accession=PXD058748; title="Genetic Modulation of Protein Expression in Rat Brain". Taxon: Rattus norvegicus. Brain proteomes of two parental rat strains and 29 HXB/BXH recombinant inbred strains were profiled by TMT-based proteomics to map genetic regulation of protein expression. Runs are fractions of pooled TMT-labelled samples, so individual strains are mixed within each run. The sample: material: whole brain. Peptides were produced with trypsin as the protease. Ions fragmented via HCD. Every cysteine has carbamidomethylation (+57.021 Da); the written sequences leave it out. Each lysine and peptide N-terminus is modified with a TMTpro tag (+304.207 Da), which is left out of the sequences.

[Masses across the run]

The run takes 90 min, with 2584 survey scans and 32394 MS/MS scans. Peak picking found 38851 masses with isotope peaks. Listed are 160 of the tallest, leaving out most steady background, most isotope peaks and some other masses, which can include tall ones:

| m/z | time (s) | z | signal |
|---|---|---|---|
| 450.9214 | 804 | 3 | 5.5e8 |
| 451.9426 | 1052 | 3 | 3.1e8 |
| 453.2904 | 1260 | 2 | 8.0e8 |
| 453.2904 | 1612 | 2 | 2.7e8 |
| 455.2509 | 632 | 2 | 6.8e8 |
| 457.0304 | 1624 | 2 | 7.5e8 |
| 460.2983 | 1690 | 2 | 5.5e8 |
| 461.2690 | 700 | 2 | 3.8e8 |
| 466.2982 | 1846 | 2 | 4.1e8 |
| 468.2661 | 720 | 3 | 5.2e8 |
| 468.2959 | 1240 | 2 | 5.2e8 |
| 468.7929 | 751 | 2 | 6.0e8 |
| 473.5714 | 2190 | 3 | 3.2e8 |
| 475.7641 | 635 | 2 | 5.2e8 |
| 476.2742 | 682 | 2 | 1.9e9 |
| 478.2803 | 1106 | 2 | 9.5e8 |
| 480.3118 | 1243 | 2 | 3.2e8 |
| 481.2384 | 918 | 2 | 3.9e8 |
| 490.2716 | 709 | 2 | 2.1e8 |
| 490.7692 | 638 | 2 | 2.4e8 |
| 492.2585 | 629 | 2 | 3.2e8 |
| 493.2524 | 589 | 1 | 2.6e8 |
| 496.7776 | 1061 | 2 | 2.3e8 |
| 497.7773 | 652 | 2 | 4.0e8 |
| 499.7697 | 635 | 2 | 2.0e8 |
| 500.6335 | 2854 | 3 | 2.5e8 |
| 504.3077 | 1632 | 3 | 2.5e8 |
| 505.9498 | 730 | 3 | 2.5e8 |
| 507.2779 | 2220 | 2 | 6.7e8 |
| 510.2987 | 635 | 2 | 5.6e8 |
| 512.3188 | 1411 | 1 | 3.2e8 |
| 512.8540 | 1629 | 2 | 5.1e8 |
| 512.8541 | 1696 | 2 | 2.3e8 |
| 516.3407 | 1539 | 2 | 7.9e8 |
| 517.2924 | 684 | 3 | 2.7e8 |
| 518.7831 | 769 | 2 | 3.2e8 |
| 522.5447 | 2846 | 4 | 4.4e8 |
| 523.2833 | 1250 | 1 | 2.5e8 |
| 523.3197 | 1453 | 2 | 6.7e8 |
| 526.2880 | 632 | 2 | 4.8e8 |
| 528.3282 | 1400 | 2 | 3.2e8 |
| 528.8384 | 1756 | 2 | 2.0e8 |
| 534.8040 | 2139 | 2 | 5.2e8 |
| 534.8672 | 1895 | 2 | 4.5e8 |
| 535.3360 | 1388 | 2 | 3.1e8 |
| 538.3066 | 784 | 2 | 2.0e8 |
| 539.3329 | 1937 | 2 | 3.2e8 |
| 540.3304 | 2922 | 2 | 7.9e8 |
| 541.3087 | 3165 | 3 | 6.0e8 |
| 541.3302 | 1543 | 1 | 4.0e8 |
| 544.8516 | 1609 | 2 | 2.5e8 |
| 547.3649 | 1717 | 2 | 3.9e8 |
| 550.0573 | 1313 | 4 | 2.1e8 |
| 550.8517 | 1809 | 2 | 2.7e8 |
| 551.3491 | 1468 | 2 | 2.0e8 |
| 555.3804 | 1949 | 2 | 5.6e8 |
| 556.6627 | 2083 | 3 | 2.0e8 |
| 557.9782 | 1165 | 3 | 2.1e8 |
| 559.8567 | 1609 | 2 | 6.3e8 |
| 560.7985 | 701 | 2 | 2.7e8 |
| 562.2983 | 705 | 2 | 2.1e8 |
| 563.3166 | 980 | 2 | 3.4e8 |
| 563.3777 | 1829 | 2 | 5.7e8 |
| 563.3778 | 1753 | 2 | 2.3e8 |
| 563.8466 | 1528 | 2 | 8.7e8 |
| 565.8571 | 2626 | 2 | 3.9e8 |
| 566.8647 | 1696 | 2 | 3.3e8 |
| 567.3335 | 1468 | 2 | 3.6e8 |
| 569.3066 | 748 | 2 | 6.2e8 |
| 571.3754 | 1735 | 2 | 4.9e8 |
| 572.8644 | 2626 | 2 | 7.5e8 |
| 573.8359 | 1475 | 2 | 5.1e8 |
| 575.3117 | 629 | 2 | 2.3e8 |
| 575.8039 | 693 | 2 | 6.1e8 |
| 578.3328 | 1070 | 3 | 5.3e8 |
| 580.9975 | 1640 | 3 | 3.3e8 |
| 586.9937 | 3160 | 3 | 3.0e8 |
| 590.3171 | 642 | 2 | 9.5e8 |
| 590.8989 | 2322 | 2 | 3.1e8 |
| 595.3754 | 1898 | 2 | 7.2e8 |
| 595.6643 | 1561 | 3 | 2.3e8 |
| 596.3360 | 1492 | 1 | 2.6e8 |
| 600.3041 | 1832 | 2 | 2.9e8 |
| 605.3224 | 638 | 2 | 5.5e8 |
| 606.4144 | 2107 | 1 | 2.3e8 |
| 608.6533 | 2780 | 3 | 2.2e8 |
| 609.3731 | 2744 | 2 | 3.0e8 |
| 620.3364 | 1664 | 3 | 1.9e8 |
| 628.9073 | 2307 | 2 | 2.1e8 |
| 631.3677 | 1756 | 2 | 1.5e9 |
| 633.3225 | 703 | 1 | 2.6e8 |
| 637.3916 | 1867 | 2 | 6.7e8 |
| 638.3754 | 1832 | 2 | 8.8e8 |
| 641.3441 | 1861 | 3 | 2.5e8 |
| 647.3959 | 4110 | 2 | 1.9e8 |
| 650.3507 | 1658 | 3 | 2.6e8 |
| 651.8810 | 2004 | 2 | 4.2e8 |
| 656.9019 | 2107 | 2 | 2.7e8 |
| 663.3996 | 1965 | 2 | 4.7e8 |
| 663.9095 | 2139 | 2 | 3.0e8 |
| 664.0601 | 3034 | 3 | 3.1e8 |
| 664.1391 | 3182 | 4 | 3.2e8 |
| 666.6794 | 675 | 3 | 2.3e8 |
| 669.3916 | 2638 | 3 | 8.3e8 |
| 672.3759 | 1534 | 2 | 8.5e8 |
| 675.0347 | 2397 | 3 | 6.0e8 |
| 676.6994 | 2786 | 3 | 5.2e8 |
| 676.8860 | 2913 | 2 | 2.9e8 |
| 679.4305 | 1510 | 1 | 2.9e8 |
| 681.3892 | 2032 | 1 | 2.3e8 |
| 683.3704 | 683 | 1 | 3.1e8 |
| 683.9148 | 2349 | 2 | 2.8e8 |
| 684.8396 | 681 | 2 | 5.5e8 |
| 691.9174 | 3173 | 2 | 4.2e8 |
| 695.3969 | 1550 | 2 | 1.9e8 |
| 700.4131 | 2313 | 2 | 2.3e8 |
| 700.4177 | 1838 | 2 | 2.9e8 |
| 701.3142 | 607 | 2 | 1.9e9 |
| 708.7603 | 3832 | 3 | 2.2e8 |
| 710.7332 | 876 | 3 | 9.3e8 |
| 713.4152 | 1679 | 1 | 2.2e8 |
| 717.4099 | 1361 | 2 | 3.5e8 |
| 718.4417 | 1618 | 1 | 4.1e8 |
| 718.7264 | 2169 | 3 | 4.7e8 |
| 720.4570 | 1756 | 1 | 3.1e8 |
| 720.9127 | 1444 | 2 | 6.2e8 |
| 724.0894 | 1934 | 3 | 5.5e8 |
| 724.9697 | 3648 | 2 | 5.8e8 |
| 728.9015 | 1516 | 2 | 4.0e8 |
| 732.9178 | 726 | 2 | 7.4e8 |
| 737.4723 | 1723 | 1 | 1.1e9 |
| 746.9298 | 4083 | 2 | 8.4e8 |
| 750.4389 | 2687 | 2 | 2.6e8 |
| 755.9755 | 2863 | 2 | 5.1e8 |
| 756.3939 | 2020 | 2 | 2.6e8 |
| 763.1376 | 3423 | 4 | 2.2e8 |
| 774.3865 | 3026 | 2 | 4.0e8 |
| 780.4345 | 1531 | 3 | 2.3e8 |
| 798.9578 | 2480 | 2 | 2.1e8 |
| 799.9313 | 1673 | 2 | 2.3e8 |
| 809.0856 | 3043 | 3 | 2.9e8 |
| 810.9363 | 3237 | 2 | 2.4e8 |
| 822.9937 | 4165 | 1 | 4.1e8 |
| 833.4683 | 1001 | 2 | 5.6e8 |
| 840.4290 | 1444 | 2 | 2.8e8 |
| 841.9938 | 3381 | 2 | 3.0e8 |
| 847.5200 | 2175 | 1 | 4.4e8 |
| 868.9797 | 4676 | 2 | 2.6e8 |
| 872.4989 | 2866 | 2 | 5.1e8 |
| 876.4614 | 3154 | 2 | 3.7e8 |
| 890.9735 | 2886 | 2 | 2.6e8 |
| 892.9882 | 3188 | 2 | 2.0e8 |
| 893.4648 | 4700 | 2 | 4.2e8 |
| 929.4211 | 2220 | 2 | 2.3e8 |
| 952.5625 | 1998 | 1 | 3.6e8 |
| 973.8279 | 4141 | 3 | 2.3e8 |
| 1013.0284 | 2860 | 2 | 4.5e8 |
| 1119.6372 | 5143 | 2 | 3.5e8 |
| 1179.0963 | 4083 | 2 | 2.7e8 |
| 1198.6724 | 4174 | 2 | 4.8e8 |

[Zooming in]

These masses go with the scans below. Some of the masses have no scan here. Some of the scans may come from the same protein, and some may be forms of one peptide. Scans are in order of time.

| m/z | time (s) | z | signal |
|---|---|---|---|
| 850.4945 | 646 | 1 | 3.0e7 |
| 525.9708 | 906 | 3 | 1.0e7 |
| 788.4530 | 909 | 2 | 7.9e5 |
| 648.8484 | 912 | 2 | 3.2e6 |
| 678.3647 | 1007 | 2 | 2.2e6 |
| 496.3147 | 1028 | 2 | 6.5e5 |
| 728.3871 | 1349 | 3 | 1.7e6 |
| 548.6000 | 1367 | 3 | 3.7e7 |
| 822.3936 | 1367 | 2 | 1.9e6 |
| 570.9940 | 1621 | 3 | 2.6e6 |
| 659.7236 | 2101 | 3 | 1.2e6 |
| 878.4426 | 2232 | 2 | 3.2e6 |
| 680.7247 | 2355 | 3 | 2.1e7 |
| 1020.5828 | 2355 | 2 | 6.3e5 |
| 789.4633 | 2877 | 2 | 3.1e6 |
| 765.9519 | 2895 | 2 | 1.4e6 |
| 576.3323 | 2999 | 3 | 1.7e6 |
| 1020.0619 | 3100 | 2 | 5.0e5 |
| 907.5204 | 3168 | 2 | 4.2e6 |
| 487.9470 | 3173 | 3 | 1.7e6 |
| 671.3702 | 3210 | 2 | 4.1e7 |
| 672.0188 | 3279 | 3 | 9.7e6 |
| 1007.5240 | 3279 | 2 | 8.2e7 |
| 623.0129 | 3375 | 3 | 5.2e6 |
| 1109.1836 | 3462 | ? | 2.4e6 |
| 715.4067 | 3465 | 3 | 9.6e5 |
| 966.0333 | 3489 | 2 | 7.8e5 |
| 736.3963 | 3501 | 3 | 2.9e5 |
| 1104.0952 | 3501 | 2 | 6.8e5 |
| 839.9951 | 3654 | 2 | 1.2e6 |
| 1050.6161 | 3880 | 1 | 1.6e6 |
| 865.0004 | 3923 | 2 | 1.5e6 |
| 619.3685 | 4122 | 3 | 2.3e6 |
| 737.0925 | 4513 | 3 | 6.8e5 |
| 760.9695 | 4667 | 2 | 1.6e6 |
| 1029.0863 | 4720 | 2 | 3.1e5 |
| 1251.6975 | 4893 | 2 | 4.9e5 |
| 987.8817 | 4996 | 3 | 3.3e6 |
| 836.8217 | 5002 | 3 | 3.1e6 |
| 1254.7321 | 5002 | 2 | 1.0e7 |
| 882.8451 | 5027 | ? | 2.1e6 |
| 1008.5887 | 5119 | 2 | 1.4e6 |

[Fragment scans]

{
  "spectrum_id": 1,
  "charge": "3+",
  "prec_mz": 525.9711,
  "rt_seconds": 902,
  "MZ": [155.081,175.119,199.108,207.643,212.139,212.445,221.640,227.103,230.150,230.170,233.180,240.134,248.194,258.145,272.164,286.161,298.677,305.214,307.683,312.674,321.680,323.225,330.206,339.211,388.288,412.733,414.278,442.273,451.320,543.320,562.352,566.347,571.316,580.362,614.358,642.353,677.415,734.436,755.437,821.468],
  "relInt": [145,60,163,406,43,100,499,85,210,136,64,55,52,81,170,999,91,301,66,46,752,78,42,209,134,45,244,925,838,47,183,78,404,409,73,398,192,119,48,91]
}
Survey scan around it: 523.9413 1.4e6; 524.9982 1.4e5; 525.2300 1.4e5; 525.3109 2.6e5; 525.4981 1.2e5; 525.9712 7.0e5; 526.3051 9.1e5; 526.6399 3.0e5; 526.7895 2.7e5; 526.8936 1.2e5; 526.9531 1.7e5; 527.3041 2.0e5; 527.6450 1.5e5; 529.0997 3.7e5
Identified fragments:
451.320	y1 +K
580.362	y2 +E
677.415	y3 +P
339.211	y3^2
734.436	y4 +G
821.468	y5 +S
442.273	b1 +H
221.640	b1^2
571.316	b2 +E
286.161	b2^2
642.353	b3 +A
321.680	b3^2
755.437	b4 +L
562.352	y2-H2O
330.206	y3-H2O^2
312.674	b3-H2O^2
412.733	b5-H2O^2
414.278	a1
543.320	a2
614.358	a3
155.081	internal-GP
199.108	internal-PE-CO
227.103	internal-PE
240.134	internal-LSG-H2O
258.145	internal-LSG
305.214	intact tag
Ranking:
* HEALSGPEK, high, 99%

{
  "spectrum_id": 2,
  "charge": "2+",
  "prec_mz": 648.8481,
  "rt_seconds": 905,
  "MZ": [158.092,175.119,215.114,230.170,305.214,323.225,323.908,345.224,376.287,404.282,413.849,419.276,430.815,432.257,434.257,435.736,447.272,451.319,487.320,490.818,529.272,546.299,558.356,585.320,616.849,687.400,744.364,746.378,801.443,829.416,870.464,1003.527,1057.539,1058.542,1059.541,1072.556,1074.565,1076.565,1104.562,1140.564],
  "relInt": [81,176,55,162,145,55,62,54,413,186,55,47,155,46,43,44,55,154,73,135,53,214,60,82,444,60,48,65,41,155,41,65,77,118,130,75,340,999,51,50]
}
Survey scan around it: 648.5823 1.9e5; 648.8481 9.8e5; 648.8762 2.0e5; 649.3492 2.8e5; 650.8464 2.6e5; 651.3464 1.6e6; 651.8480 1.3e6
Identified fragments:
175.119	y1 +R
345.224	y3 +IG
432.257	y4 +S
546.299	y5 +N
746.378	y7 +AE
404.282	b1 +V
158.092	y1-NH3
215.114	y2-NH3
529.272	y5-NH3
829.416	y8-CH4SO
487.320	b2-CH4SO
558.356	b3-CH4SO
687.400	b4-CH4SO
801.443	b5-CH4SO
1104.562	b8-H2O
376.287	a1
616.849	prec-CH4SO^2
305.214	intact tag
Ranking:
* VM[+15.9949]AENSIGR, high, 99%

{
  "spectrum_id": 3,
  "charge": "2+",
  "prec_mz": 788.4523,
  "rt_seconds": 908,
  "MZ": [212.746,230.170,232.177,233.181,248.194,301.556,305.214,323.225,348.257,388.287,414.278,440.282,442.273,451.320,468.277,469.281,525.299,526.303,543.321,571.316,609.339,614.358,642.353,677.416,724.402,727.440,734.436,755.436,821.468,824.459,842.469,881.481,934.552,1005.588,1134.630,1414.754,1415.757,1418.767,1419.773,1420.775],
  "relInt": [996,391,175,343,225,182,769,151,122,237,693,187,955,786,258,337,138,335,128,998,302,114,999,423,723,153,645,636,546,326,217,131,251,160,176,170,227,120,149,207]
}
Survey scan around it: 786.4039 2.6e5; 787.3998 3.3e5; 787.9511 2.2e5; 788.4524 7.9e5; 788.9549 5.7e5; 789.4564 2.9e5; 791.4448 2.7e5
Same neutral mass as scan 1, at another charge and at about the same time. Recurring here: that scan's b1, b2, b3, b4, y1, y3, y4 and y5.
Identified fragments:
451.320	y1 +K
677.416	y3 +PE
734.436	y4 +G
821.468	y5 +S
934.552	y6 +L
1005.588	y7 +A
1134.630	y8 +E
442.273	b1 +H
571.316	b2 +E
642.353	b3 +A
755.436	b4 +L
842.469	b5 +S
824.459	b5-H2O
881.481	b6-H2O
414.278	a1
543.321	a2
614.358	a3
727.440	a4
305.214	intact tag
Ranking:
* HEALSGPEK, high, 99%

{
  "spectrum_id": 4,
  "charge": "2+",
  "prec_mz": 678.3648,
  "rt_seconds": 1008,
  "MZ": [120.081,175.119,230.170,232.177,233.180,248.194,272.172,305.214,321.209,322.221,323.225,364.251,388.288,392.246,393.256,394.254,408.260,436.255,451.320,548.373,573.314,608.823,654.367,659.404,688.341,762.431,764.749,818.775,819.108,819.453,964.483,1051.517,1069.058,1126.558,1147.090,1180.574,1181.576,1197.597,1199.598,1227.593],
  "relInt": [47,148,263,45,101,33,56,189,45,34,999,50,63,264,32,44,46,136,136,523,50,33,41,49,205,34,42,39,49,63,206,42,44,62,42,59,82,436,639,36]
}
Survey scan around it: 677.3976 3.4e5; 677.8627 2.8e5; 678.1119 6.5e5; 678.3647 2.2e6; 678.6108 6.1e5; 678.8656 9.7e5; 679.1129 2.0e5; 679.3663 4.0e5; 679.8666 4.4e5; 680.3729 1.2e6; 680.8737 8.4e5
Identified fragments:
175.119	y1 +R
964.483	y9
392.246	b1 +S
762.431	b5
819.453	b6 +G
364.251	a1
120.081	F immonium
305.214	intact tag
Ranking:
* SPTTAGFSQR, fairly high, 90%

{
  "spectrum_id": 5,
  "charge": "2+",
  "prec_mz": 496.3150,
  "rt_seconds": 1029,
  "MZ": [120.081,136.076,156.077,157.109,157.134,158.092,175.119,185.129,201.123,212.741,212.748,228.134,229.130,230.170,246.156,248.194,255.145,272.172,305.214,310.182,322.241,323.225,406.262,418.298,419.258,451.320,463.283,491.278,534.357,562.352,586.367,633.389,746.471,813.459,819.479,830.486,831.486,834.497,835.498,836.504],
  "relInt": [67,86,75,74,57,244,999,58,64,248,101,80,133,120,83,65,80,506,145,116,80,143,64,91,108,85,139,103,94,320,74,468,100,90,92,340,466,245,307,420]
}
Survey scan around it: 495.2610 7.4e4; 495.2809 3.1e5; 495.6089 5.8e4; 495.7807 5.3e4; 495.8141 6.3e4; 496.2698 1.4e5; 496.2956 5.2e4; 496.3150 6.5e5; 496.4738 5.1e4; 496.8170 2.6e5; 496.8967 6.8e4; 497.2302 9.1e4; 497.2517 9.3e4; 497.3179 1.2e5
Identified fragments:
175.119	y1 +R
246.156	y2 +A
586.367	y6
406.262	b1 +T
463.283	b2 +G
562.352	b3 +V
633.389	b4 +A
746.471	b5 +I
157.109	y1-H2O
158.092	y1-NH3
229.130	y2-NH3
534.357	a3
228.134	internal-GVA
305.214	intact tag
Ranking:
* TGVAIAR, fairly high, 90%

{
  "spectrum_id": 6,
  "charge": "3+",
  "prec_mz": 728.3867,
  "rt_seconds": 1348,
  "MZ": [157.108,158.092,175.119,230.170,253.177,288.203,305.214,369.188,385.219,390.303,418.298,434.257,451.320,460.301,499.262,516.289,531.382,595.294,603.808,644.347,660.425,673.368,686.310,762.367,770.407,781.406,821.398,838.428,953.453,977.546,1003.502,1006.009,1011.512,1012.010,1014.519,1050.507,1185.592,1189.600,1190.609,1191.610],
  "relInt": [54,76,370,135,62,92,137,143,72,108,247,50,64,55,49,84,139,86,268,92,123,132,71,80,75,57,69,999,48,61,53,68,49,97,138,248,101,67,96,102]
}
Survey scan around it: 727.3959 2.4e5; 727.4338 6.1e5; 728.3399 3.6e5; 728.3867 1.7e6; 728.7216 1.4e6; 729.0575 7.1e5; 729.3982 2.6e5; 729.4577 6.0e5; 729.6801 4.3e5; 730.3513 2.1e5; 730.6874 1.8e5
Identified fragments:
175.119	y1 +R
288.203	y2 +L
516.289	y4 +NN
644.347	y5 +Q
781.406	y6 +H
838.428	y7 +G
953.453	y8 +D
1050.507	y9 +P
603.808	y10^2 +R
762.367	y13^2 +TTD
418.298	b1 +L
531.382	b2 +L
660.425	b3 +E
977.546	b6 +TTD
673.368	b9^2 +RPD
770.407	b11^2 +GH
157.108	y1-H2O
158.092	y1-NH3
385.219	y3-NH3
499.262	y4-NH3
821.398	y7-NH3
595.294	y10-NH3^2
390.303	a1
369.188	internal-DRP
305.214	intact tag
Ranking:
* LLETTDRPDGHQNNLR, high, 99%

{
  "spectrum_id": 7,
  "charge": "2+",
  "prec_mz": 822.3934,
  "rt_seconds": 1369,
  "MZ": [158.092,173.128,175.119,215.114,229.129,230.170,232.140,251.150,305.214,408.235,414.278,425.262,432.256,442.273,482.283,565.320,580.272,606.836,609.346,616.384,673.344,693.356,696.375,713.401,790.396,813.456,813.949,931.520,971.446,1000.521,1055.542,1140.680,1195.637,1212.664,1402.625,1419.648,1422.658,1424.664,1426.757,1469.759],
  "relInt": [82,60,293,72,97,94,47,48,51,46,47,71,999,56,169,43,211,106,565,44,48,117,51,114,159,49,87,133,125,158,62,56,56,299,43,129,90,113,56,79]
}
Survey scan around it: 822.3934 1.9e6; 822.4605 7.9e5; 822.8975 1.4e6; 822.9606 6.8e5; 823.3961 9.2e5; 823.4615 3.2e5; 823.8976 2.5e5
Identified fragments:
175.119	y1 +R
425.262	y3 +HL
673.344	y5 +TM[+15.9949]
580.272	b2 +CD
693.356	b3 +I
971.446	b5 +YD
158.092	y1-NH3
408.235	y3-NH3
609.346	y5-CH4SO
1000.521	y8-CH4SO
790.396	prec-CH4SO^2
305.214	intact tag
Ranking:
* CDIYDTM[+15.9949]HLR, high, 99%

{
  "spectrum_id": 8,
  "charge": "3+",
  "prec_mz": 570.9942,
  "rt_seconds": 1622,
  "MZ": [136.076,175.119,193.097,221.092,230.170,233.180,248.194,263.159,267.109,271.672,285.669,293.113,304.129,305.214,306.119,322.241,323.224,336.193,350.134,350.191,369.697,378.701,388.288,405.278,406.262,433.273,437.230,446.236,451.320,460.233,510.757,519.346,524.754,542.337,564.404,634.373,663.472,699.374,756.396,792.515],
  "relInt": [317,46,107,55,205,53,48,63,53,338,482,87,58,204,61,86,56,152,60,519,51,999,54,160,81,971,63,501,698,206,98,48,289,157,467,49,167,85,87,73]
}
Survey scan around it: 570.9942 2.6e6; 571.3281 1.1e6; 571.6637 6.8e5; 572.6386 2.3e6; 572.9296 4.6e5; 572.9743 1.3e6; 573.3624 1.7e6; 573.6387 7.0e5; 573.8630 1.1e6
Identified fragments:
451.320	y1 +K
564.404	y2 +L
663.472	y3 +V
792.515	y4 +E
433.273	b1 +Q
285.669	b2^2 +H
699.374	b3 +E
350.191	b3^2
756.396	b4 +G
378.701	b4^2
460.233	b5^2 +Y
524.754	b6^2 +E
369.697	b4-H2O^2
405.278	a1
542.337	a2
193.097	internal-GY-CO
221.092	internal-GY
267.109	internal-HE
293.113	internal-YE
350.134	internal-EGY
136.076	Y immonium
305.214	intact tag
Ranking:
* QHEGYEVLK, high, 99%

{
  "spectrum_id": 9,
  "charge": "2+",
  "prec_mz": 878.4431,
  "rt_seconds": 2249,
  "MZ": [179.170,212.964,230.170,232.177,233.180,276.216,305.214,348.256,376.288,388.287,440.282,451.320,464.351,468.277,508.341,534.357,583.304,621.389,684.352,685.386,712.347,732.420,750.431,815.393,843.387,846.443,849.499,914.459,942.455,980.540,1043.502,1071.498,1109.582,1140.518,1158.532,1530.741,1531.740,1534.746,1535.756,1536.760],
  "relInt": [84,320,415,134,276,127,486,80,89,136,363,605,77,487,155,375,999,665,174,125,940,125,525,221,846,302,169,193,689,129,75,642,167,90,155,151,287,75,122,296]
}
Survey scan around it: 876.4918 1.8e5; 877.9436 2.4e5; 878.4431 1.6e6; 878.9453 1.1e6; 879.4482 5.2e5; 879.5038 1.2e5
Identified fragments:
451.320	y1 +K
685.386	y3 +SM[+15.9949]
468.277	b1 +Y
583.304	b2 +D
712.347	b3 +E
843.387	b4 +M
942.455	b5 +V
1071.498	b6 +E
1158.532	b7 +S
534.357	y2-CH4SO
621.389	y3-CH4SO
750.431	y4-CH4SO
849.499	y5-CH4SO
980.540	y6-CH4SO
1109.582	y7-CH4SO
1140.518	b7-H2O
440.282	a1
684.352	a3
815.393	a4
914.459	a5
1043.502	a6
846.443	prec-CH4SO^2
305.214	intact tag
Ranking:
* YDEMVESM[+15.9949]K, high, 99%

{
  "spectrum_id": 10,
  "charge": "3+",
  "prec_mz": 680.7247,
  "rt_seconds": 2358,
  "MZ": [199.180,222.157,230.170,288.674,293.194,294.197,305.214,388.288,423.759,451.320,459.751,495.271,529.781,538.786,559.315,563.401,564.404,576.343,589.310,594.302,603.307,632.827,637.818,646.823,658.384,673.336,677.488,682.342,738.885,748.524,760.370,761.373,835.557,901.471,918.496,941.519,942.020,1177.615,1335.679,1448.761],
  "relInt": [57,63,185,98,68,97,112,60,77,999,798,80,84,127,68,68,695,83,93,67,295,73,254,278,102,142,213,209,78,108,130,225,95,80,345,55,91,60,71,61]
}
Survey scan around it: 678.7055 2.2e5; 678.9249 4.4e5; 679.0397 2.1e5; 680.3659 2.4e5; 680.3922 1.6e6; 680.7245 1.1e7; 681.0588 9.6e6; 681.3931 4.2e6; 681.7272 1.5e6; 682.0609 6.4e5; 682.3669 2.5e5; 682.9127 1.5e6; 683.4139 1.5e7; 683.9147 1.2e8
Identified fragments:
451.320	y1 +K
564.404	y2 +L
677.488	y3 +L
748.524	y4 +A
835.557	y5 +S
576.343	b2 +RD
288.674	b2^2
918.496	b6
459.751	b6^2
495.271	b7^2 +A
538.786	b8^2 +S
603.307	b9^2 +E
646.823	b10^2 +S
682.342	b11^2 +A
738.885	b12^2 +L
559.315	b2-NH3
658.384	b3-NH3
901.471	b6-NH3
529.781	b8-H2O^2
594.302	b9-H2O^2
637.818	b10-H2O^2
673.336	b11-H2O^2
305.214	intact tag
Ranking:
* RDVAGDASESALLK, high, 99%

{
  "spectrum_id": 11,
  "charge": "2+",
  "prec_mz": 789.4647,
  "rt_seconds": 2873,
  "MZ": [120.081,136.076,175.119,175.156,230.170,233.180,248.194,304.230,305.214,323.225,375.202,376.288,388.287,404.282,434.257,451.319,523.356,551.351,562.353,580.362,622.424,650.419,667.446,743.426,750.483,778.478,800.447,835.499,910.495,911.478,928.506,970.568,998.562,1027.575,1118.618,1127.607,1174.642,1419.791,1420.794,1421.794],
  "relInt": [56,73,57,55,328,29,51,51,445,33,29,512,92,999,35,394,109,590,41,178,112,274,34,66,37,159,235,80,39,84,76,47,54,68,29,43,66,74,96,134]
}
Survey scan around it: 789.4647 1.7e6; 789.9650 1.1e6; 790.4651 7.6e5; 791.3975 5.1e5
Identified fragments:
451.319	y1 +K
580.362	y2 +E
743.426	y3 +Y
800.447	y4 +G
928.506	y5 +Q
1027.575	y6 +V
1174.642	y7 +F
404.282	b1 +V
551.351	b2 +F
650.419	b3 +V
778.478	b4 +Q
835.499	b5 +G
998.562	b6 +Y
1127.607	b7 +E
562.353	y2-H2O
910.495	y5-H2O
911.478	y5-NH3
376.288	a1
523.356	a2
622.424	a3
750.483	a4
970.568	a6
375.202	internal-FVQ
120.081	F immonium
136.076	Y immonium
305.214	intact tag
Ranking:
* VFVQGYEK, high, 99%

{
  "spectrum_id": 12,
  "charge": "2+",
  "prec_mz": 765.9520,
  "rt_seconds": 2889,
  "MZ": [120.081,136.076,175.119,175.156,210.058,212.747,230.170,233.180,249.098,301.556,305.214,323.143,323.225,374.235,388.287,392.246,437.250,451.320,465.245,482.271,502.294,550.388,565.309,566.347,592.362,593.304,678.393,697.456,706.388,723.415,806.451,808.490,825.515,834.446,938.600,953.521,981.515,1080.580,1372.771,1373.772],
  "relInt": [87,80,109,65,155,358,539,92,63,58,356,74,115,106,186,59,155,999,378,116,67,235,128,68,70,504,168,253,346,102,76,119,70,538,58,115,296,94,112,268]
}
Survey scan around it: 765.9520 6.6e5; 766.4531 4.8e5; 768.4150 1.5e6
Identified fragments:
451.320	y1 +K
550.388	y2 +V
697.456	y3 +F
825.515	y4 +Q
938.600	y5 +L
465.245	b1 +C
593.304	b2 +Q
706.388	b3 +L
834.446	b4 +Q
981.515	b5 +F
1080.580	b6 +V
808.490	y4-NH3
437.250	a1
565.309	a2
678.393	a3
806.451	a4
953.521	a5
120.081	F immonium
305.214	intact tag
Ranking:
* CQLQFVK, high, 99%

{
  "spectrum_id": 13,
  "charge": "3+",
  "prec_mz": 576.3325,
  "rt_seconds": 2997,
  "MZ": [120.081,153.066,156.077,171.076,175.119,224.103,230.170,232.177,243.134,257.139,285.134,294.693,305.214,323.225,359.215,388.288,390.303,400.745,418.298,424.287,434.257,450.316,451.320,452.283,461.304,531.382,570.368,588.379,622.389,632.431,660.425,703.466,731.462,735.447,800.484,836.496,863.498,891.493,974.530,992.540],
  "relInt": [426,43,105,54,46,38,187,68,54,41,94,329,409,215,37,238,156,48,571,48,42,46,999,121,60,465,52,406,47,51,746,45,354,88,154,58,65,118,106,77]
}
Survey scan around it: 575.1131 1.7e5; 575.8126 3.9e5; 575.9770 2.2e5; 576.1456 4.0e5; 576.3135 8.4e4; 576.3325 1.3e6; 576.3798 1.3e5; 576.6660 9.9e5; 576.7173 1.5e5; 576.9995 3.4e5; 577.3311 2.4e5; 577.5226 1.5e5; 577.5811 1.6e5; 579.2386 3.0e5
Identified fragments:
451.320	y1 +K
588.379	y2 +H
294.693	y2^2
735.447	y3 +F
836.496	y4 +T
418.298	b1 +L
531.382	b2 +L
660.425	b3 +E
731.462	b4 +A
891.493	b5 +C
992.540	b6 +T
570.368	y2-H2O
974.530	b6-H2O
390.303	a1
632.431	a3
703.466	a4
863.498	a5
243.134	internal-LE
257.139	internal-FH-CO
285.134	internal-FH
120.081	F immonium
305.214	intact tag
Ranking:
* LLEACTFHK, high, 99%

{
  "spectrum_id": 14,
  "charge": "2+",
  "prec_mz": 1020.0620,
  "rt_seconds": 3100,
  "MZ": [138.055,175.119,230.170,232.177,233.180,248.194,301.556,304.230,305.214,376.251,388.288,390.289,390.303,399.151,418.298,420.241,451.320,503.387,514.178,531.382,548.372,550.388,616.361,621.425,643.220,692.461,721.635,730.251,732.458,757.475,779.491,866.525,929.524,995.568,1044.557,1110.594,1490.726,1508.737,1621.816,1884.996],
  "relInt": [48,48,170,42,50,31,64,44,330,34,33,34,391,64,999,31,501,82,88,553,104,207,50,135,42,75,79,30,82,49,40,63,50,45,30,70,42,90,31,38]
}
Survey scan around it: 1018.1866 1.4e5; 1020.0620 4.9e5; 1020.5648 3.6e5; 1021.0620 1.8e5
Identified fragments:
451.320	y1 +K
550.388	y2 +V
621.425	y3 +A
692.461	y4 +A
779.491	y5 +S
866.525	y6 +S
995.568	y7 +E
1110.594	y8 +D
1508.737	y12
1621.816	y13 +L
418.298	b1 +L
531.382	b2 +L
757.475	b4 +PE
929.524	b6 +GD
1044.557	b7 +D
1490.726	y12-H2O
390.303	a1
503.387	a2
399.151	internal-PEGD
514.178	internal-PEGDD
643.220	internal-PEGDDE
305.214	intact tag
Ranking:
* LLPEGDDESSAAVK, high, 99%

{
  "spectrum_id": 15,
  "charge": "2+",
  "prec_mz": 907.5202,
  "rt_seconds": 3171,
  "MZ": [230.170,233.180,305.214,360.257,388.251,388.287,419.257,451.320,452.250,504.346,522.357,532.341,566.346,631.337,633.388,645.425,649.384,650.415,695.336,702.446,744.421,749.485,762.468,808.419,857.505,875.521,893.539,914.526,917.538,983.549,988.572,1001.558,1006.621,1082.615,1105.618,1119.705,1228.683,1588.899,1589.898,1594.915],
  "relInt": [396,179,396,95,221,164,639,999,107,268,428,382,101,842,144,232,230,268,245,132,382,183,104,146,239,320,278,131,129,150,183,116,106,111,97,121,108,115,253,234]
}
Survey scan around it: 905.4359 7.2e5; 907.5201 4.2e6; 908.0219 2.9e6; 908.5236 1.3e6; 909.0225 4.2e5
Identified fragments:
451.320	y1 +K
522.357	y2 +A
650.415	y3 +Q
749.485	y4 +V
893.539	y6 +GS
1006.621	y7 +L
1119.705	y8 +L
452.250	b1 +M[+15.9949]
695.336	b4 +GAD
808.419	b5 +L
504.346	y2-H2O
633.388	y3-NH3
875.521	y6-H2O
631.337	b4-CH4SO
744.421	b5-CH4SO
857.505	b6-CH4SO
914.526	b7-CH4SO
1001.558	b8-CH4SO
1228.683	b10-CH4SO
305.214	intact tag
Ranking:
* M[+15.9949]GADLLGSVQAK, high, 99%

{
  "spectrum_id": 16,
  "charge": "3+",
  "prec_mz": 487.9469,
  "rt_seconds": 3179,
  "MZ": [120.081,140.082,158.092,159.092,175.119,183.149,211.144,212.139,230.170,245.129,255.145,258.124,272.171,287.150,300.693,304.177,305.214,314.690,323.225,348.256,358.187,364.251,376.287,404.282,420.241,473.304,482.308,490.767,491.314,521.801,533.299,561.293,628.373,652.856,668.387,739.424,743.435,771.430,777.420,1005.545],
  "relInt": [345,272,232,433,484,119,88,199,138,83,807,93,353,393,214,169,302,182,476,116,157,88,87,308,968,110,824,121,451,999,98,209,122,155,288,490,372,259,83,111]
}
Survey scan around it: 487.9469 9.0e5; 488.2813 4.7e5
Identified fragments:
175.119	y1 +R
272.171	y2 +P
482.308	y4 +PL
668.387	y5 +W
739.424	y6 +A
521.801	y8^2 +FR
420.241	b1 +D
490.767	b5^2
158.092	y1-NH3
255.145	y2-NH3
777.420	b4-NH3
183.149	internal-PL-CO
211.144	internal-PL
258.124	internal-AW
304.177	internal-FR
561.293	internal-FRAW
120.081	F immonium
159.092	W immonium
305.214	intact tag
Ranking:
* DFRAWPLPR, high, 99%

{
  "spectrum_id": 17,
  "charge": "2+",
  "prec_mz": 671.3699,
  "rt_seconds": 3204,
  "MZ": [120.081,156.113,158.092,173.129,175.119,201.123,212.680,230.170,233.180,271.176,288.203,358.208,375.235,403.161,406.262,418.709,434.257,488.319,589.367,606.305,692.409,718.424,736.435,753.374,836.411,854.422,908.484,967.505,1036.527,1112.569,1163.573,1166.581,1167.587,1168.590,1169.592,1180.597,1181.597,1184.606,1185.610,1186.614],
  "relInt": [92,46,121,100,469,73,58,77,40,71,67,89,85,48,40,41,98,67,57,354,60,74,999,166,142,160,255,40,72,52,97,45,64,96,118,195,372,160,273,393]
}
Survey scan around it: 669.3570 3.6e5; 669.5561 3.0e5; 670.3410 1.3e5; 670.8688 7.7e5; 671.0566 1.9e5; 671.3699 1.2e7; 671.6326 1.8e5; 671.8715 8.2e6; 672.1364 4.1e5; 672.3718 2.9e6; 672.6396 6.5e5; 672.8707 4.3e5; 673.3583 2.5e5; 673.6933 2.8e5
Identified fragments:
175.119	y1 +R
288.203	y2 +L
375.235	y3 +S
488.319	y4 +L
589.367	y5 +T
736.435	y6 +F
908.484	y8 +GD
434.257	b1 +E
606.305	b3 +GD
753.374	b4 +F
854.422	b5 +T
967.505	b6 +L
158.092	y1-NH3
271.176	y2-NH3
358.208	y3-NH3
718.424	y6-H2O
836.411	b5-H2O
1036.527	b7-H2O
406.262	a1
173.129	internal-LS-CO
201.123	internal-LS
120.081	F immonium
Ranking:
* EGDFTLSLR, high, 99%

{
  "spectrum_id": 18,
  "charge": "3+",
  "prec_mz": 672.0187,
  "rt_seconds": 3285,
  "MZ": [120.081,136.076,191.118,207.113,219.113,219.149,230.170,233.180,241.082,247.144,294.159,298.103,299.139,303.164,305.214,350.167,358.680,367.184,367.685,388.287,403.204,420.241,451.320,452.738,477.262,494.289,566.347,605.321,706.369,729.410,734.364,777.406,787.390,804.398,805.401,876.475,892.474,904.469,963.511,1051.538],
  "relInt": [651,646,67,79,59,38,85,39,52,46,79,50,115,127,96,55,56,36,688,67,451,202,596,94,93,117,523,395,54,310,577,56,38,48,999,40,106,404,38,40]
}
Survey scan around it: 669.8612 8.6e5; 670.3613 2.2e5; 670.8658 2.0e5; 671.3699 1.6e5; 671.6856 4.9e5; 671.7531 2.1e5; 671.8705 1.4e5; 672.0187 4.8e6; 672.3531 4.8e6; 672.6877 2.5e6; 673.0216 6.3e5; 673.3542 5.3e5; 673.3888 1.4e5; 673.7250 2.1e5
Identified fragments:
451.320	y1 +K
566.347	y2 +D
729.410	y3 +Y
892.474	y4 +Y
963.511	y5 +A
420.241	b1 +D
477.262	b2 +G
605.321	b3 +Q
734.364	b4 +E
805.401	b5 +A
904.469	b6 +V
1051.538	b7 +F
787.390	b5-H2O
706.369	a4
777.406	a5
876.475	a6
191.118	internal-FA-CO
219.113	internal-FA
219.149	internal-VF-CO
247.144	internal-VF
120.081	F immonium
136.076	Y immonium
305.214	intact tag
Ranking:
* DGQEAVFAYYDK, high, 99%

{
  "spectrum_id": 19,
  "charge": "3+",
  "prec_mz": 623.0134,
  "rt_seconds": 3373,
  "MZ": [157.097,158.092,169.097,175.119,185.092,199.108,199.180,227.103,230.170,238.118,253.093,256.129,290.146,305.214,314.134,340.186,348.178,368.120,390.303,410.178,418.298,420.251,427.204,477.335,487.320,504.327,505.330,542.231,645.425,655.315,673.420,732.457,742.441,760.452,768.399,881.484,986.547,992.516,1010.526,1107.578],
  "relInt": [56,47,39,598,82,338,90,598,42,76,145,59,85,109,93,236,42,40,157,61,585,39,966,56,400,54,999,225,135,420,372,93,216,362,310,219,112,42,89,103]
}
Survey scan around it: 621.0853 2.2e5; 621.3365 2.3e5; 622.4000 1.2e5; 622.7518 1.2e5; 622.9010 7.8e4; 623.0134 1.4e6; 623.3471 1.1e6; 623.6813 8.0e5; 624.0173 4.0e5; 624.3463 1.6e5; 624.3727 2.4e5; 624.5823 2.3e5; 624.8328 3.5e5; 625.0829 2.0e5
Identified fragments:
175.119	y1 +R
290.146	y2 +D
427.204	y3 +H
542.231	y4 +D
655.315	y5 +L
768.399	y6 +I
881.484	y7 +L
1010.526	y8 +E
1107.578	y9 +P
418.298	b1 +L
505.330	b2 +S
673.420	b4 +PA
760.452	b5 +S
986.547	b7 +PE
158.092	y1-NH3
410.178	y3-NH3
992.516	y8-H2O
487.320	b2-H2O
742.441	b5-H2O
390.303	a1
477.335	a2
645.425	a4
732.457	a5
157.097	internal-SP-CO
169.097	internal-PA
185.092	internal-SP
199.108	internal-PE-CO
227.103	internal-PE
238.118	internal-SPA-H2O
253.093	internal-DH
256.129	internal-SPA
314.134	internal-SPE
340.186	internal-PEL
368.120	internal-DHD
305.214	intact tag
Ranking:
* LSPASPELILDHDR, high, 99%

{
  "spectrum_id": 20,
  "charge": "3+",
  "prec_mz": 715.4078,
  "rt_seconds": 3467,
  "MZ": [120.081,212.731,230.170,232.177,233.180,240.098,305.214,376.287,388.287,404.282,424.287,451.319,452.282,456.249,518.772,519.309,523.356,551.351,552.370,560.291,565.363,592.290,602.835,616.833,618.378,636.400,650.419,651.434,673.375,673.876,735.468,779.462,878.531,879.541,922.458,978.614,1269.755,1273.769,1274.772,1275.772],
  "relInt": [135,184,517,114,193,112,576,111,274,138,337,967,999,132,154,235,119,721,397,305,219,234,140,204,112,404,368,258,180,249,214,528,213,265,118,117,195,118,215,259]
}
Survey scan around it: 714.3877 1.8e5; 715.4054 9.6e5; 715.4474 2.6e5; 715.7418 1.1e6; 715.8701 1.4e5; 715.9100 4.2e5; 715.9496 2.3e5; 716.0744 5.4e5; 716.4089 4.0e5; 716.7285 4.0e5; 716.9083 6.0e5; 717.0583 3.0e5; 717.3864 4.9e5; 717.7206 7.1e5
Identified fragments:
451.319	y1 +K
565.363	y2 +N
636.400	y3 +A
735.468	y4 +V
518.772	b6^2
592.290	b7^2 +M[+15.9949]
922.458	b5-NH3
120.081	F immonium
305.214	intact tag
Ranking:
* DRESFPM[+15.9949]ILVANK, high, 99%

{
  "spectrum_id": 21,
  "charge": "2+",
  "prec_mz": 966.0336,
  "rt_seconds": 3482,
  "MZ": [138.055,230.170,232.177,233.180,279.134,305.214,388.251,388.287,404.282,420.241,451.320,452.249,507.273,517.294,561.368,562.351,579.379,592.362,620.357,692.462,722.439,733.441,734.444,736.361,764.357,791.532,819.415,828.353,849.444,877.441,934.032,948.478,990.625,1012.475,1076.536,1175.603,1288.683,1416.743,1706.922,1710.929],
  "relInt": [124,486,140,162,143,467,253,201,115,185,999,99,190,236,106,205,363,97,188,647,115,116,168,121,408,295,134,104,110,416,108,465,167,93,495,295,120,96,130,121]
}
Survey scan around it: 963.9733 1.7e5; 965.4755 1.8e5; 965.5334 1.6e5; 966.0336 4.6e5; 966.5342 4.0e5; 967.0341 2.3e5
Identified fragments:
451.320	y1 +K
579.379	y2 +Q
692.462	y3 +L
791.532	y4 +V
990.625	y6 +AQ
452.249	b1 +M[+15.9949]
828.353	b4 +ESC
1012.475	b6 +LA
561.368	y2-H2O
562.351	y2-NH3
517.294	b2-CH4SO
764.357	b4-CH4SO
877.441	b5-CH4SO
948.478	b6-CH4SO
1076.536	b7-CH4SO
1175.603	b8-CH4SO
1288.683	b9-CH4SO
1416.743	b10-CH4SO
934.032	prec-CH4SO^2
305.214	intact tag
Ranking:
* M[+15.9949]ESCLAQVLQK, high, 99%

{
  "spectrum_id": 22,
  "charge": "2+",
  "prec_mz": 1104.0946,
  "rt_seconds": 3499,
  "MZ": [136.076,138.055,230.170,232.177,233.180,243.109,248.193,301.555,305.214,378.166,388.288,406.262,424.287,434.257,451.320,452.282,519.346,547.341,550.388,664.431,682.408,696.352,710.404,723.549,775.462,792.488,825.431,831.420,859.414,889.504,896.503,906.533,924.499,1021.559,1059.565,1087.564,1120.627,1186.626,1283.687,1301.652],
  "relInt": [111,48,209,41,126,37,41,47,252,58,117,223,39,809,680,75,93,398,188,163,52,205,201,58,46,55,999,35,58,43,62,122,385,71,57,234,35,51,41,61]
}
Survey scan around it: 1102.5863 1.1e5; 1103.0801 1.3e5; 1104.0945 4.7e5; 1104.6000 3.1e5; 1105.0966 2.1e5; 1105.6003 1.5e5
Identified fragments:
451.320	y1 +K
550.388	y2 +V
664.431	y3 +N
792.488	y4 +Q
906.533	y5 +N
1021.559	y6 +D
1120.627	y7 +V
1283.687	y8 +Y
434.257	b1 +E
547.341	b2 +L
710.404	b3 +Y
825.431	b4 +D
924.499	b5 +V
1087.564	b6 +Y
1186.626	b7 +V
1301.652	b8 +D
775.462	y4-NH3
889.504	y5-NH3
406.262	a1
519.346	a2
682.408	a3
896.503	a5
1059.565	a6
243.109	internal-NQ
378.166	internal-YDV
136.076	Y immonium
305.214	intact tag
Ranking:
* ELYDVYVDNQNVK, high, 99%

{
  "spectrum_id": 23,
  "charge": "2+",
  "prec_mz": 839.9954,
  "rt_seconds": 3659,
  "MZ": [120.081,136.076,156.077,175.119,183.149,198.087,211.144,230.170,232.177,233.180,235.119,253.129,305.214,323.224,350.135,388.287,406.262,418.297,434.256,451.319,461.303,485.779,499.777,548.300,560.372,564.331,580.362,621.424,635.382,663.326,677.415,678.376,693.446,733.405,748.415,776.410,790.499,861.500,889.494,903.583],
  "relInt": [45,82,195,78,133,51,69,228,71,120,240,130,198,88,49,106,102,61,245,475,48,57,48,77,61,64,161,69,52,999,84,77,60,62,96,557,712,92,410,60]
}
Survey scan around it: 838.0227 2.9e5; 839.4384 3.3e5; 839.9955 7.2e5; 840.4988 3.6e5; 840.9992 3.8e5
Identified fragments:
451.319	y1 +K
580.362	y2 +E
693.446	y3 +L
790.499	y4 +P
903.583	y5 +L
434.256	b1 +E
548.300	b2 +N
663.326	b3 +D
776.410	b4 +L
889.494	b5 +L
406.262	a1
748.415	a4
861.500	a5
183.149	internal-LP-CO
211.144	internal-LP
305.214	intact tag
Ranking:
* ENDLLPLEK, high, 99%

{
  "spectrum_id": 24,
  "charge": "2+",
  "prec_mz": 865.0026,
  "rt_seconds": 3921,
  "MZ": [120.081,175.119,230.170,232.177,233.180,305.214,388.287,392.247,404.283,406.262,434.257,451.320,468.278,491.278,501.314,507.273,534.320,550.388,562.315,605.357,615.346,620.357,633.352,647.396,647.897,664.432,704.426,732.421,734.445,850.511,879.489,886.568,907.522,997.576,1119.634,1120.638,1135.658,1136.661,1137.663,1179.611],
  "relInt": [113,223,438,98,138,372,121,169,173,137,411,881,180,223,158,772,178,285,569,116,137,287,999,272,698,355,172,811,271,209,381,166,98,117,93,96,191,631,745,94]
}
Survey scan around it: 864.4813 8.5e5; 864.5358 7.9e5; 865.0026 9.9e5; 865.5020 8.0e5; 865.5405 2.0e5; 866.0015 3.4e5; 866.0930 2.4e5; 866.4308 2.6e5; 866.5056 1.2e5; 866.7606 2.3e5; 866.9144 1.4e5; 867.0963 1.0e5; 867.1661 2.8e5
Identified fragments:
451.320	y1 +K
550.388	y2 +V
664.432	y3 +N
850.511	y4 +W
997.576	y5 +F
434.257	b1 +E
491.278	b2 +G
562.315	b3 +A
633.352	b4 +A
732.421	b5 +V
879.489	b6 +F
1179.611	b8 +WN
615.346	b4-H2O
406.262	a1
534.320	a3
605.357	a4
704.426	a5
120.081	F immonium
305.214	intact tag
Ranking:
* EGAAVFWNVK, high, 99%

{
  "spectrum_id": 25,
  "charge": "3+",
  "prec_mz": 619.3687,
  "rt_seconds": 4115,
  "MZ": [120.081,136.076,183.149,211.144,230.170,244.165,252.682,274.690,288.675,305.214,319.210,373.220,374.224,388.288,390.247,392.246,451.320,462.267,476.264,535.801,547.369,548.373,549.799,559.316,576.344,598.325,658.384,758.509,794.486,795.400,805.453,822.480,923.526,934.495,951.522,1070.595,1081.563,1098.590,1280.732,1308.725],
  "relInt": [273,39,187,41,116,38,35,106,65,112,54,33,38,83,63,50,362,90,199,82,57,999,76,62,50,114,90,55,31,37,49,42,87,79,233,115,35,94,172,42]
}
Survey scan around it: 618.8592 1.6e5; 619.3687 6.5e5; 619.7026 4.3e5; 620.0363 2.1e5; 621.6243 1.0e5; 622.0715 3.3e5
Identified fragments:
451.320	y1 +K
548.373	y2 +P
274.690	y2^2
758.509	y4 +PL
576.344	b2 +RD
288.675	b2^2
822.480	b4 +VF
951.522	b5 +E
476.264	b5^2
1098.590	b6 +F
549.799	b6^2
598.325	b7^2 +P
1308.725	b8 +L
559.316	b2-NH3
658.384	b3-NH3
805.453	b4-NH3
934.495	b5-NH3
1081.563	b6-NH3
794.486	a4
923.526	a5
1070.595	a6
1280.732	a8
183.149	internal-PL-CO
211.144	internal-PL
120.081	F immonium
305.214	intact tag
Ranking:
* RDVFEFPLPK, high, 99%

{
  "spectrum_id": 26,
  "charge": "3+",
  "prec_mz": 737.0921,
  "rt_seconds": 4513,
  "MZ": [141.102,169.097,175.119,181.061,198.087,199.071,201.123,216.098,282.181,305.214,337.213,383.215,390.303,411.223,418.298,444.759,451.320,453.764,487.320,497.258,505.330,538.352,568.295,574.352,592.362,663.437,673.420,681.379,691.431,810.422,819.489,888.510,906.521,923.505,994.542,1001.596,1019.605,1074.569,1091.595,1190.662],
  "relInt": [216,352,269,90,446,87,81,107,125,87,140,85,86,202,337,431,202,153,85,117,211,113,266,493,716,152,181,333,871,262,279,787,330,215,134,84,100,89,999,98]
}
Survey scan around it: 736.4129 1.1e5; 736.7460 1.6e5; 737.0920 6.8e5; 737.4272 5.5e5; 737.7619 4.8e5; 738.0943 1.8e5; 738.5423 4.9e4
Identified fragments:
175.119	y1 +R
383.215	y3 +AH
497.258	y4 +N
568.295	y5 +A
681.379	y6 +I
810.422	y7 +E
923.505	y8 +L
994.542	y9 +A
1091.595	y10 +P
1190.662	y11 +V
418.298	b1 +I
505.330	b2 +S
592.362	b3 +S
691.431	b4 +V
819.489	b5 +Q
906.521	b6 +S
1019.605	b7 +I
1074.569	y10-NH3
487.320	b2-H2O
574.352	b3-H2O
673.420	b4-H2O
888.510	b6-H2O
1001.596	b7-H2O
390.303	a1
663.437	a4
141.102	internal-PA-CO
169.097	internal-PA
198.087	internal-QS-H2O
201.123	internal-SI
216.098	internal-QS
282.181	internal-PAL
411.223	internal-PALE
305.214	intact tag
Ranking:
* ISSVQSIVPALEIANAHR, high, 99%

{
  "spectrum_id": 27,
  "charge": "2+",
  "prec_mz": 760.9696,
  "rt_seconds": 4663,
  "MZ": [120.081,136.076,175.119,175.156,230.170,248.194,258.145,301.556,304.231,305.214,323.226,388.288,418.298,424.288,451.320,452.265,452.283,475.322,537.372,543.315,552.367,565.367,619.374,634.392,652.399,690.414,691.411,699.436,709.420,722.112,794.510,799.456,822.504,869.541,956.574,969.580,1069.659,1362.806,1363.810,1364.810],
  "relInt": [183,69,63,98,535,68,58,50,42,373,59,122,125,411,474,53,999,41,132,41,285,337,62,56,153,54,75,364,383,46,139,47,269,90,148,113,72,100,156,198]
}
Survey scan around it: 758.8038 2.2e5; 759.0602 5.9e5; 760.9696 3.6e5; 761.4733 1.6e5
Identified fragments:
451.320	y1 +K
552.367	y2 +T
699.436	y3 +F
869.541	y5 +GI
956.574	y6 +S
1069.659	y7 +I
452.283	b1 +F
565.367	b2 +I
652.399	b3 +S
709.420	b4 +G
822.504	b5 +I
969.580	b6 +F
794.510	y4-H2O
634.392	b3-H2O
691.411	b4-H2O
424.288	a1
537.372	a2
258.145	internal-ISG
120.081	F immonium
305.214	intact tag
Ranking:
* FISGIFTK, high, 99%

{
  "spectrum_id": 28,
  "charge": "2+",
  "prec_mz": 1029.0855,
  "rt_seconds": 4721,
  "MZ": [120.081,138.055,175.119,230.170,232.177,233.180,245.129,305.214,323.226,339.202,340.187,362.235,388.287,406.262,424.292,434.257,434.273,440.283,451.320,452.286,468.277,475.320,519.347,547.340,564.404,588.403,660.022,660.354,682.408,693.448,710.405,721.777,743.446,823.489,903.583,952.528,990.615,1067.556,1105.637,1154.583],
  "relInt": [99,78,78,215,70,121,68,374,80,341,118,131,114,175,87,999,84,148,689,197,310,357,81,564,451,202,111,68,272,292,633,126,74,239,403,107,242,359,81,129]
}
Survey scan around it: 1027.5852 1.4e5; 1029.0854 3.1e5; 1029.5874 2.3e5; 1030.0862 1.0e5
Identified fragments:
451.320	y1 +K
564.404	y2 +L
693.448	y3 +E
903.583	y5 +PL
990.615	y6 +S
1105.637	y7 +D
434.257	b1 +E
547.340	b2 +L
710.405	b3 +Y
823.489	b4 +L
952.528	b5 +E
1067.556	b6 +D
1154.583	b7 +S
406.262	a1
519.347	a2
682.408	a3
340.187	internal-PLE
305.214	intact tag
Ranking:
* ELYLEDSPLELK, high, 99%

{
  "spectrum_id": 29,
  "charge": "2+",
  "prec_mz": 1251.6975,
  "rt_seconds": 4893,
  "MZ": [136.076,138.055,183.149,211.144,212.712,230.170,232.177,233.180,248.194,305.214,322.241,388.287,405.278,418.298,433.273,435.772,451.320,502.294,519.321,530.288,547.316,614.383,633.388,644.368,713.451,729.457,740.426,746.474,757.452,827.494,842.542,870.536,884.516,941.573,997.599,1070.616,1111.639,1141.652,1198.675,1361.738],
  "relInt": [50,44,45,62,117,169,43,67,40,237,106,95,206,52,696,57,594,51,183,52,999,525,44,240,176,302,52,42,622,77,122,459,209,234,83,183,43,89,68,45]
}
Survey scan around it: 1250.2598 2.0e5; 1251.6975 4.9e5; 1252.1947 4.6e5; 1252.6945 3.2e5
Identified fragments:
451.320	y1 +K
614.383	y2 +Y
713.451	y3 +V
827.494	y4 +N
884.516	y5 +G
997.599	y6 +L
1111.639	y7 +N
1198.675	y8 +S
1361.738	y9 +Y
433.273	b1 +Q
547.316	b2 +N
644.368	b3 +P
757.452	b4 +L
870.536	b5 +L
941.573	b6 +A
1070.616	b7 +E
1141.652	b8 +A
530.288	b2-NH3
740.426	b4-NH3
405.278	a1
519.321	a2
729.457	a4
842.542	a5
183.149	internal-PL-CO
211.144	internal-PL
136.076	Y immonium
305.214	intact tag
Ranking:
* QNPLLAEAYSNLGNVYK, high, 99%

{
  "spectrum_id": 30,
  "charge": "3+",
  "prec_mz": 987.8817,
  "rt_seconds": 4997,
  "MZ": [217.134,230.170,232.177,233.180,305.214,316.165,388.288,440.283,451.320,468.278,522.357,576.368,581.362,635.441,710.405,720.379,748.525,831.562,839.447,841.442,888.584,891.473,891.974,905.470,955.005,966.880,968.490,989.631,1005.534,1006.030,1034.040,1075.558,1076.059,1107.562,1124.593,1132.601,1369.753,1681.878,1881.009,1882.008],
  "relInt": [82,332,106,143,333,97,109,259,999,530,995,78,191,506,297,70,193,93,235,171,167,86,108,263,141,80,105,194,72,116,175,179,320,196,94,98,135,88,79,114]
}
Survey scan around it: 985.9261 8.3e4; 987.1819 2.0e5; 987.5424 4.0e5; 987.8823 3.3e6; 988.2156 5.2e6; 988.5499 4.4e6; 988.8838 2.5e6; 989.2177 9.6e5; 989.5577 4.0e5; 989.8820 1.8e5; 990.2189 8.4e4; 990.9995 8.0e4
Identified fragments:
451.320	y1 +K
522.357	y2 +A
635.441	y3 +L
748.525	y4 +L
468.278	b1 +Y
581.362	b2 +L
710.405	b3 +E
839.447	b4 +E
968.490	b5 +E
1124.593	b6 +R
720.379	b9^2 +PFA
1681.878	b11 +IE
841.442	b11^2
905.470	b12^2 +Q
955.005	b13^2 +V
1005.534	b14^2 +T
1034.040	b15^2 +G
1107.562	b16^2 +M[+15.9949]
831.562	y5-CH4SO
888.584	y6-CH4SO
989.631	y7-CH4SO
440.283	a1
316.165	internal-PFA
305.214	intact tag
1006.030	b14^2 M+1
Ranking:
* YLEEERPFAIEQVTGM[+15.9949]LLAK, high, 99%

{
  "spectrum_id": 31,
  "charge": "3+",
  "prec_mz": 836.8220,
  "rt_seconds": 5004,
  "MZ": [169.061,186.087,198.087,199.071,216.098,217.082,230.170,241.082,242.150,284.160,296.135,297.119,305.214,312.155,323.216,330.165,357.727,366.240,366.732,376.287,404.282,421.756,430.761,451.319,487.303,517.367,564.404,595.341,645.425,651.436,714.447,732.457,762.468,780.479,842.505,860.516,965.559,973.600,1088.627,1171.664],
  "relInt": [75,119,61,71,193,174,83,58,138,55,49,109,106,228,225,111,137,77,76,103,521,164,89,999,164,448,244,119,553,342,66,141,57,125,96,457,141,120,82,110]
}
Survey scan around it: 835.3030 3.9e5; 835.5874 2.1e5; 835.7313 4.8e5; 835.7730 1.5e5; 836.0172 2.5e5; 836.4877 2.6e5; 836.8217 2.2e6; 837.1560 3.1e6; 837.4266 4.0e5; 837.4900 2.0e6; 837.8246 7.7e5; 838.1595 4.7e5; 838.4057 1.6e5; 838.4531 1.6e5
Identified fragments:
451.319	y1 +K
564.404	y2 +I
651.436	y3 +S
780.479	y4 +E
965.559	y6 +GQ
404.282	b1 +V
517.367	b2 +L
645.425	b3 +Q
732.457	b4 +S
860.516	b5 +Q
973.600	b6 +L
1088.627	b7 +D
762.468	y4-H2O
595.341	y8-NH3^2
714.447	b4-H2O
842.505	b5-H2O
1171.664	b8-H2O
376.287	a1
186.087	internal-QG
198.087	internal-QS-H2O
199.071	internal-DT-H2O
216.098	internal-QS
217.082	internal-DT
242.150	internal-LQ
312.155	internal-LDT-H2O
330.165	internal-LDT
305.214	intact tag
Ranking:
* VLQSQLDTLLQGQESIK, high, 99%

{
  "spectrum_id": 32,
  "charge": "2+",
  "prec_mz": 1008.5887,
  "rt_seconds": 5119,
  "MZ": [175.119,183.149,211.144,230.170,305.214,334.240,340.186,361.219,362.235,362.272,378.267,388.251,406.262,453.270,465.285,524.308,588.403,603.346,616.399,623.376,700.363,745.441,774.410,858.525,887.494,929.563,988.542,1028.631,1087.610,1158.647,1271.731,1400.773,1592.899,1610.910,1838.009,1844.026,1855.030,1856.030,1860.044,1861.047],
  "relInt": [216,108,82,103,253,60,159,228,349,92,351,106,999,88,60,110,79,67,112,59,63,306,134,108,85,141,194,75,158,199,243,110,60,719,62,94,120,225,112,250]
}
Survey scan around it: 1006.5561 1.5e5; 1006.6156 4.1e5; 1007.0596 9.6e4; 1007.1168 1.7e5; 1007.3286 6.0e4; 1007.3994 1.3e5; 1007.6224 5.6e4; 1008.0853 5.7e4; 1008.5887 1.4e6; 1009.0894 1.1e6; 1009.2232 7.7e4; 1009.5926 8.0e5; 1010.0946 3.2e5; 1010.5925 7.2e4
Identified fragments:
175.119	y1 +R
361.219	y3 +SV
603.346	y5 +LE
774.410	y7 +GN
887.494	y8 +L
988.542	y9 +T
1087.610	y10 +V
1158.647	y11 +A
1271.731	y12 +L
1400.773	y13 +E
1610.910	y15 +PL
406.262	b1 +T
616.399	b3 +PL
745.441	b4 +E
858.525	b5 +L
929.563	b6 +A
1028.631	b7 +V
700.363	y6-NH3
1592.899	y15-H2O
378.267	a1
588.403	a3
183.149	internal-PL-CO
211.144	internal-PL
340.186	internal-PLE
453.270	internal-PLEL
524.308	internal-PLELA
623.376	internal-PLELAV
305.214	intact tag
Ranking:
* TPLELAVTLGNLESVR, high, 99%

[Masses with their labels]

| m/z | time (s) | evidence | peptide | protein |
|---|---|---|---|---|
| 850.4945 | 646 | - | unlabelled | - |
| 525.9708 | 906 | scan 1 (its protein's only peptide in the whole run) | HEALSGPEK | Mindy1 (rests on one peptide) |
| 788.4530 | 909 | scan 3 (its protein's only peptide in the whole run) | HEALSGPEK | Mindy1 (rests on one peptide) |
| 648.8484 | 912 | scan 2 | VM[+15.9949]AENSIGR | Nrcam |
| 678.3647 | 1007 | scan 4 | SPTTAGFSQR | Mapk8ip3 |
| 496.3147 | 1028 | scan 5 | TGVAIAR | Nup210 |
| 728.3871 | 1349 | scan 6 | LLETTDRPDGHQNNLR | Kpnb1 |
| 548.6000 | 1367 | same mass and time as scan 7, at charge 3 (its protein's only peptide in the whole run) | CDIYDTM[+15.9949]HLR | Ndufa9 (rests on one peptide) |
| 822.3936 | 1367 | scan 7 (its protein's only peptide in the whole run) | CDIYDTM[+15.9949]HLR | Ndufa9 (rests on one peptide) |
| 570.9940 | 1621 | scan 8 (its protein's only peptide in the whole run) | QHEGYEVLK | C1ql3 (rests on one peptide) |
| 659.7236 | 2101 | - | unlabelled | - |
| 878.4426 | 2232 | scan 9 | YDEMVESM[+15.9949]K | Ywhae |
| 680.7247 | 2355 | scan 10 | RDVAGDASESALLK | Atp1a3 |
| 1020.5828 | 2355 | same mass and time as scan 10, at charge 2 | RDVAGDASESALLK | Atp1a3 |
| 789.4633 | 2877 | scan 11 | VFVQGYEK | Yars1 |
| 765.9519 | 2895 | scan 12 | CQLQFVK | Mtcl3 |
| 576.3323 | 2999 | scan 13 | LLEACTFHK | Tf |
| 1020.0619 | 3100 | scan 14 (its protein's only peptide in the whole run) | LLPEGDDESSAAVK | Nid2 (rests on one peptide) |
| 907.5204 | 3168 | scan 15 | M[+15.9949]GADLLGSVQAK | Clasp1 |
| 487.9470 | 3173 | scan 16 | DFRAWPLPR | Map6 |
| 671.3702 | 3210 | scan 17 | EGDFTLSLR | Trim2 |
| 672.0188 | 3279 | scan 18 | DGQEAVFAYYDK | Tnr |
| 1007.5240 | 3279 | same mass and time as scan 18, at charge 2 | DGQEAVFAYYDK | Tnr |
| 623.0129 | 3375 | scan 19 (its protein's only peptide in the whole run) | LSPASPELILDHDR | Ccdc91 (rests on one peptide) |
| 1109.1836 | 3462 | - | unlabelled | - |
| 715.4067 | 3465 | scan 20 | DRESFPM[+15.9949]ILVANK | Mras |
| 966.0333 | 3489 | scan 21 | M[+15.9949]ESCLAQVLQK | Clasp1 |
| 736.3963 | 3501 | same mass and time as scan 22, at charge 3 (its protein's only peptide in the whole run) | ELYDVYVDNQNVK | Dennd11 (rests on one peptide) |
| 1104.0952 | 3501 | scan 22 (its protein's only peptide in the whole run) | ELYDVYVDNQNVK | Dennd11 (rests on one peptide) |
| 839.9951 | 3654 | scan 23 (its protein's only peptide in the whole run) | ENDLLPLEK | Sfswap (rests on one peptide) |
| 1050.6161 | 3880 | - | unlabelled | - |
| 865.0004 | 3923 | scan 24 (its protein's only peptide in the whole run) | EGAAVFWNVK | Rmnd1 (rests on one peptide) |
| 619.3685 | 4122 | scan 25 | RDVFEFPLPK | Ankrd34a |
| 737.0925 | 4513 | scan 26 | ISSVQSIVPALEIANAHR | Hspd1 |
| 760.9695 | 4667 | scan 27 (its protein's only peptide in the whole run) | FISGIFTK | Agap2 (rests on one peptide) |
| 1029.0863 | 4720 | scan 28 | ELYLEDSPLELK | Nup210 |
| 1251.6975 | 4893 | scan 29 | QNPLLAEAYSNLGNVYK | Ogt |
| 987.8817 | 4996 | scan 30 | YLEEERPFAIEQVTGM[+15.9949]LLAK | Hspa4l |
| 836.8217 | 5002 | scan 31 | VLQSQLDTLLQGQESIK | Trim2 |
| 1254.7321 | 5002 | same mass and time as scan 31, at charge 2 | VLQSQLDTLLQGQESIK | Trim2 |
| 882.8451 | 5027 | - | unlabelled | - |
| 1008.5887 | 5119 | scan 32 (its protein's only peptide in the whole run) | TPLELAVTLGNLESVR | Ankrd13d (rests on one peptide) |

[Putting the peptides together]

- Scans 5 and 28: 2 peptides of Nuclear pore membrane glycoprotein 210 (Nup210, P11654). These scans cover residues 127-138 and 1522-1528 of its 1886 residues.
- Scans 15 and 21: 2 peptides of Cytoplasmic linker associated protein 1 (Clasp1, F1LNQ9). These scans cover residues 5-15 and 987-998 of its 1578 residues.
- Scans 17 and 31: 2 peptides of Tripartite motif-containing protein 2 (Trim2, D3ZQG6). These scans cover residues 236-252 and 398-406 of its 744 residues.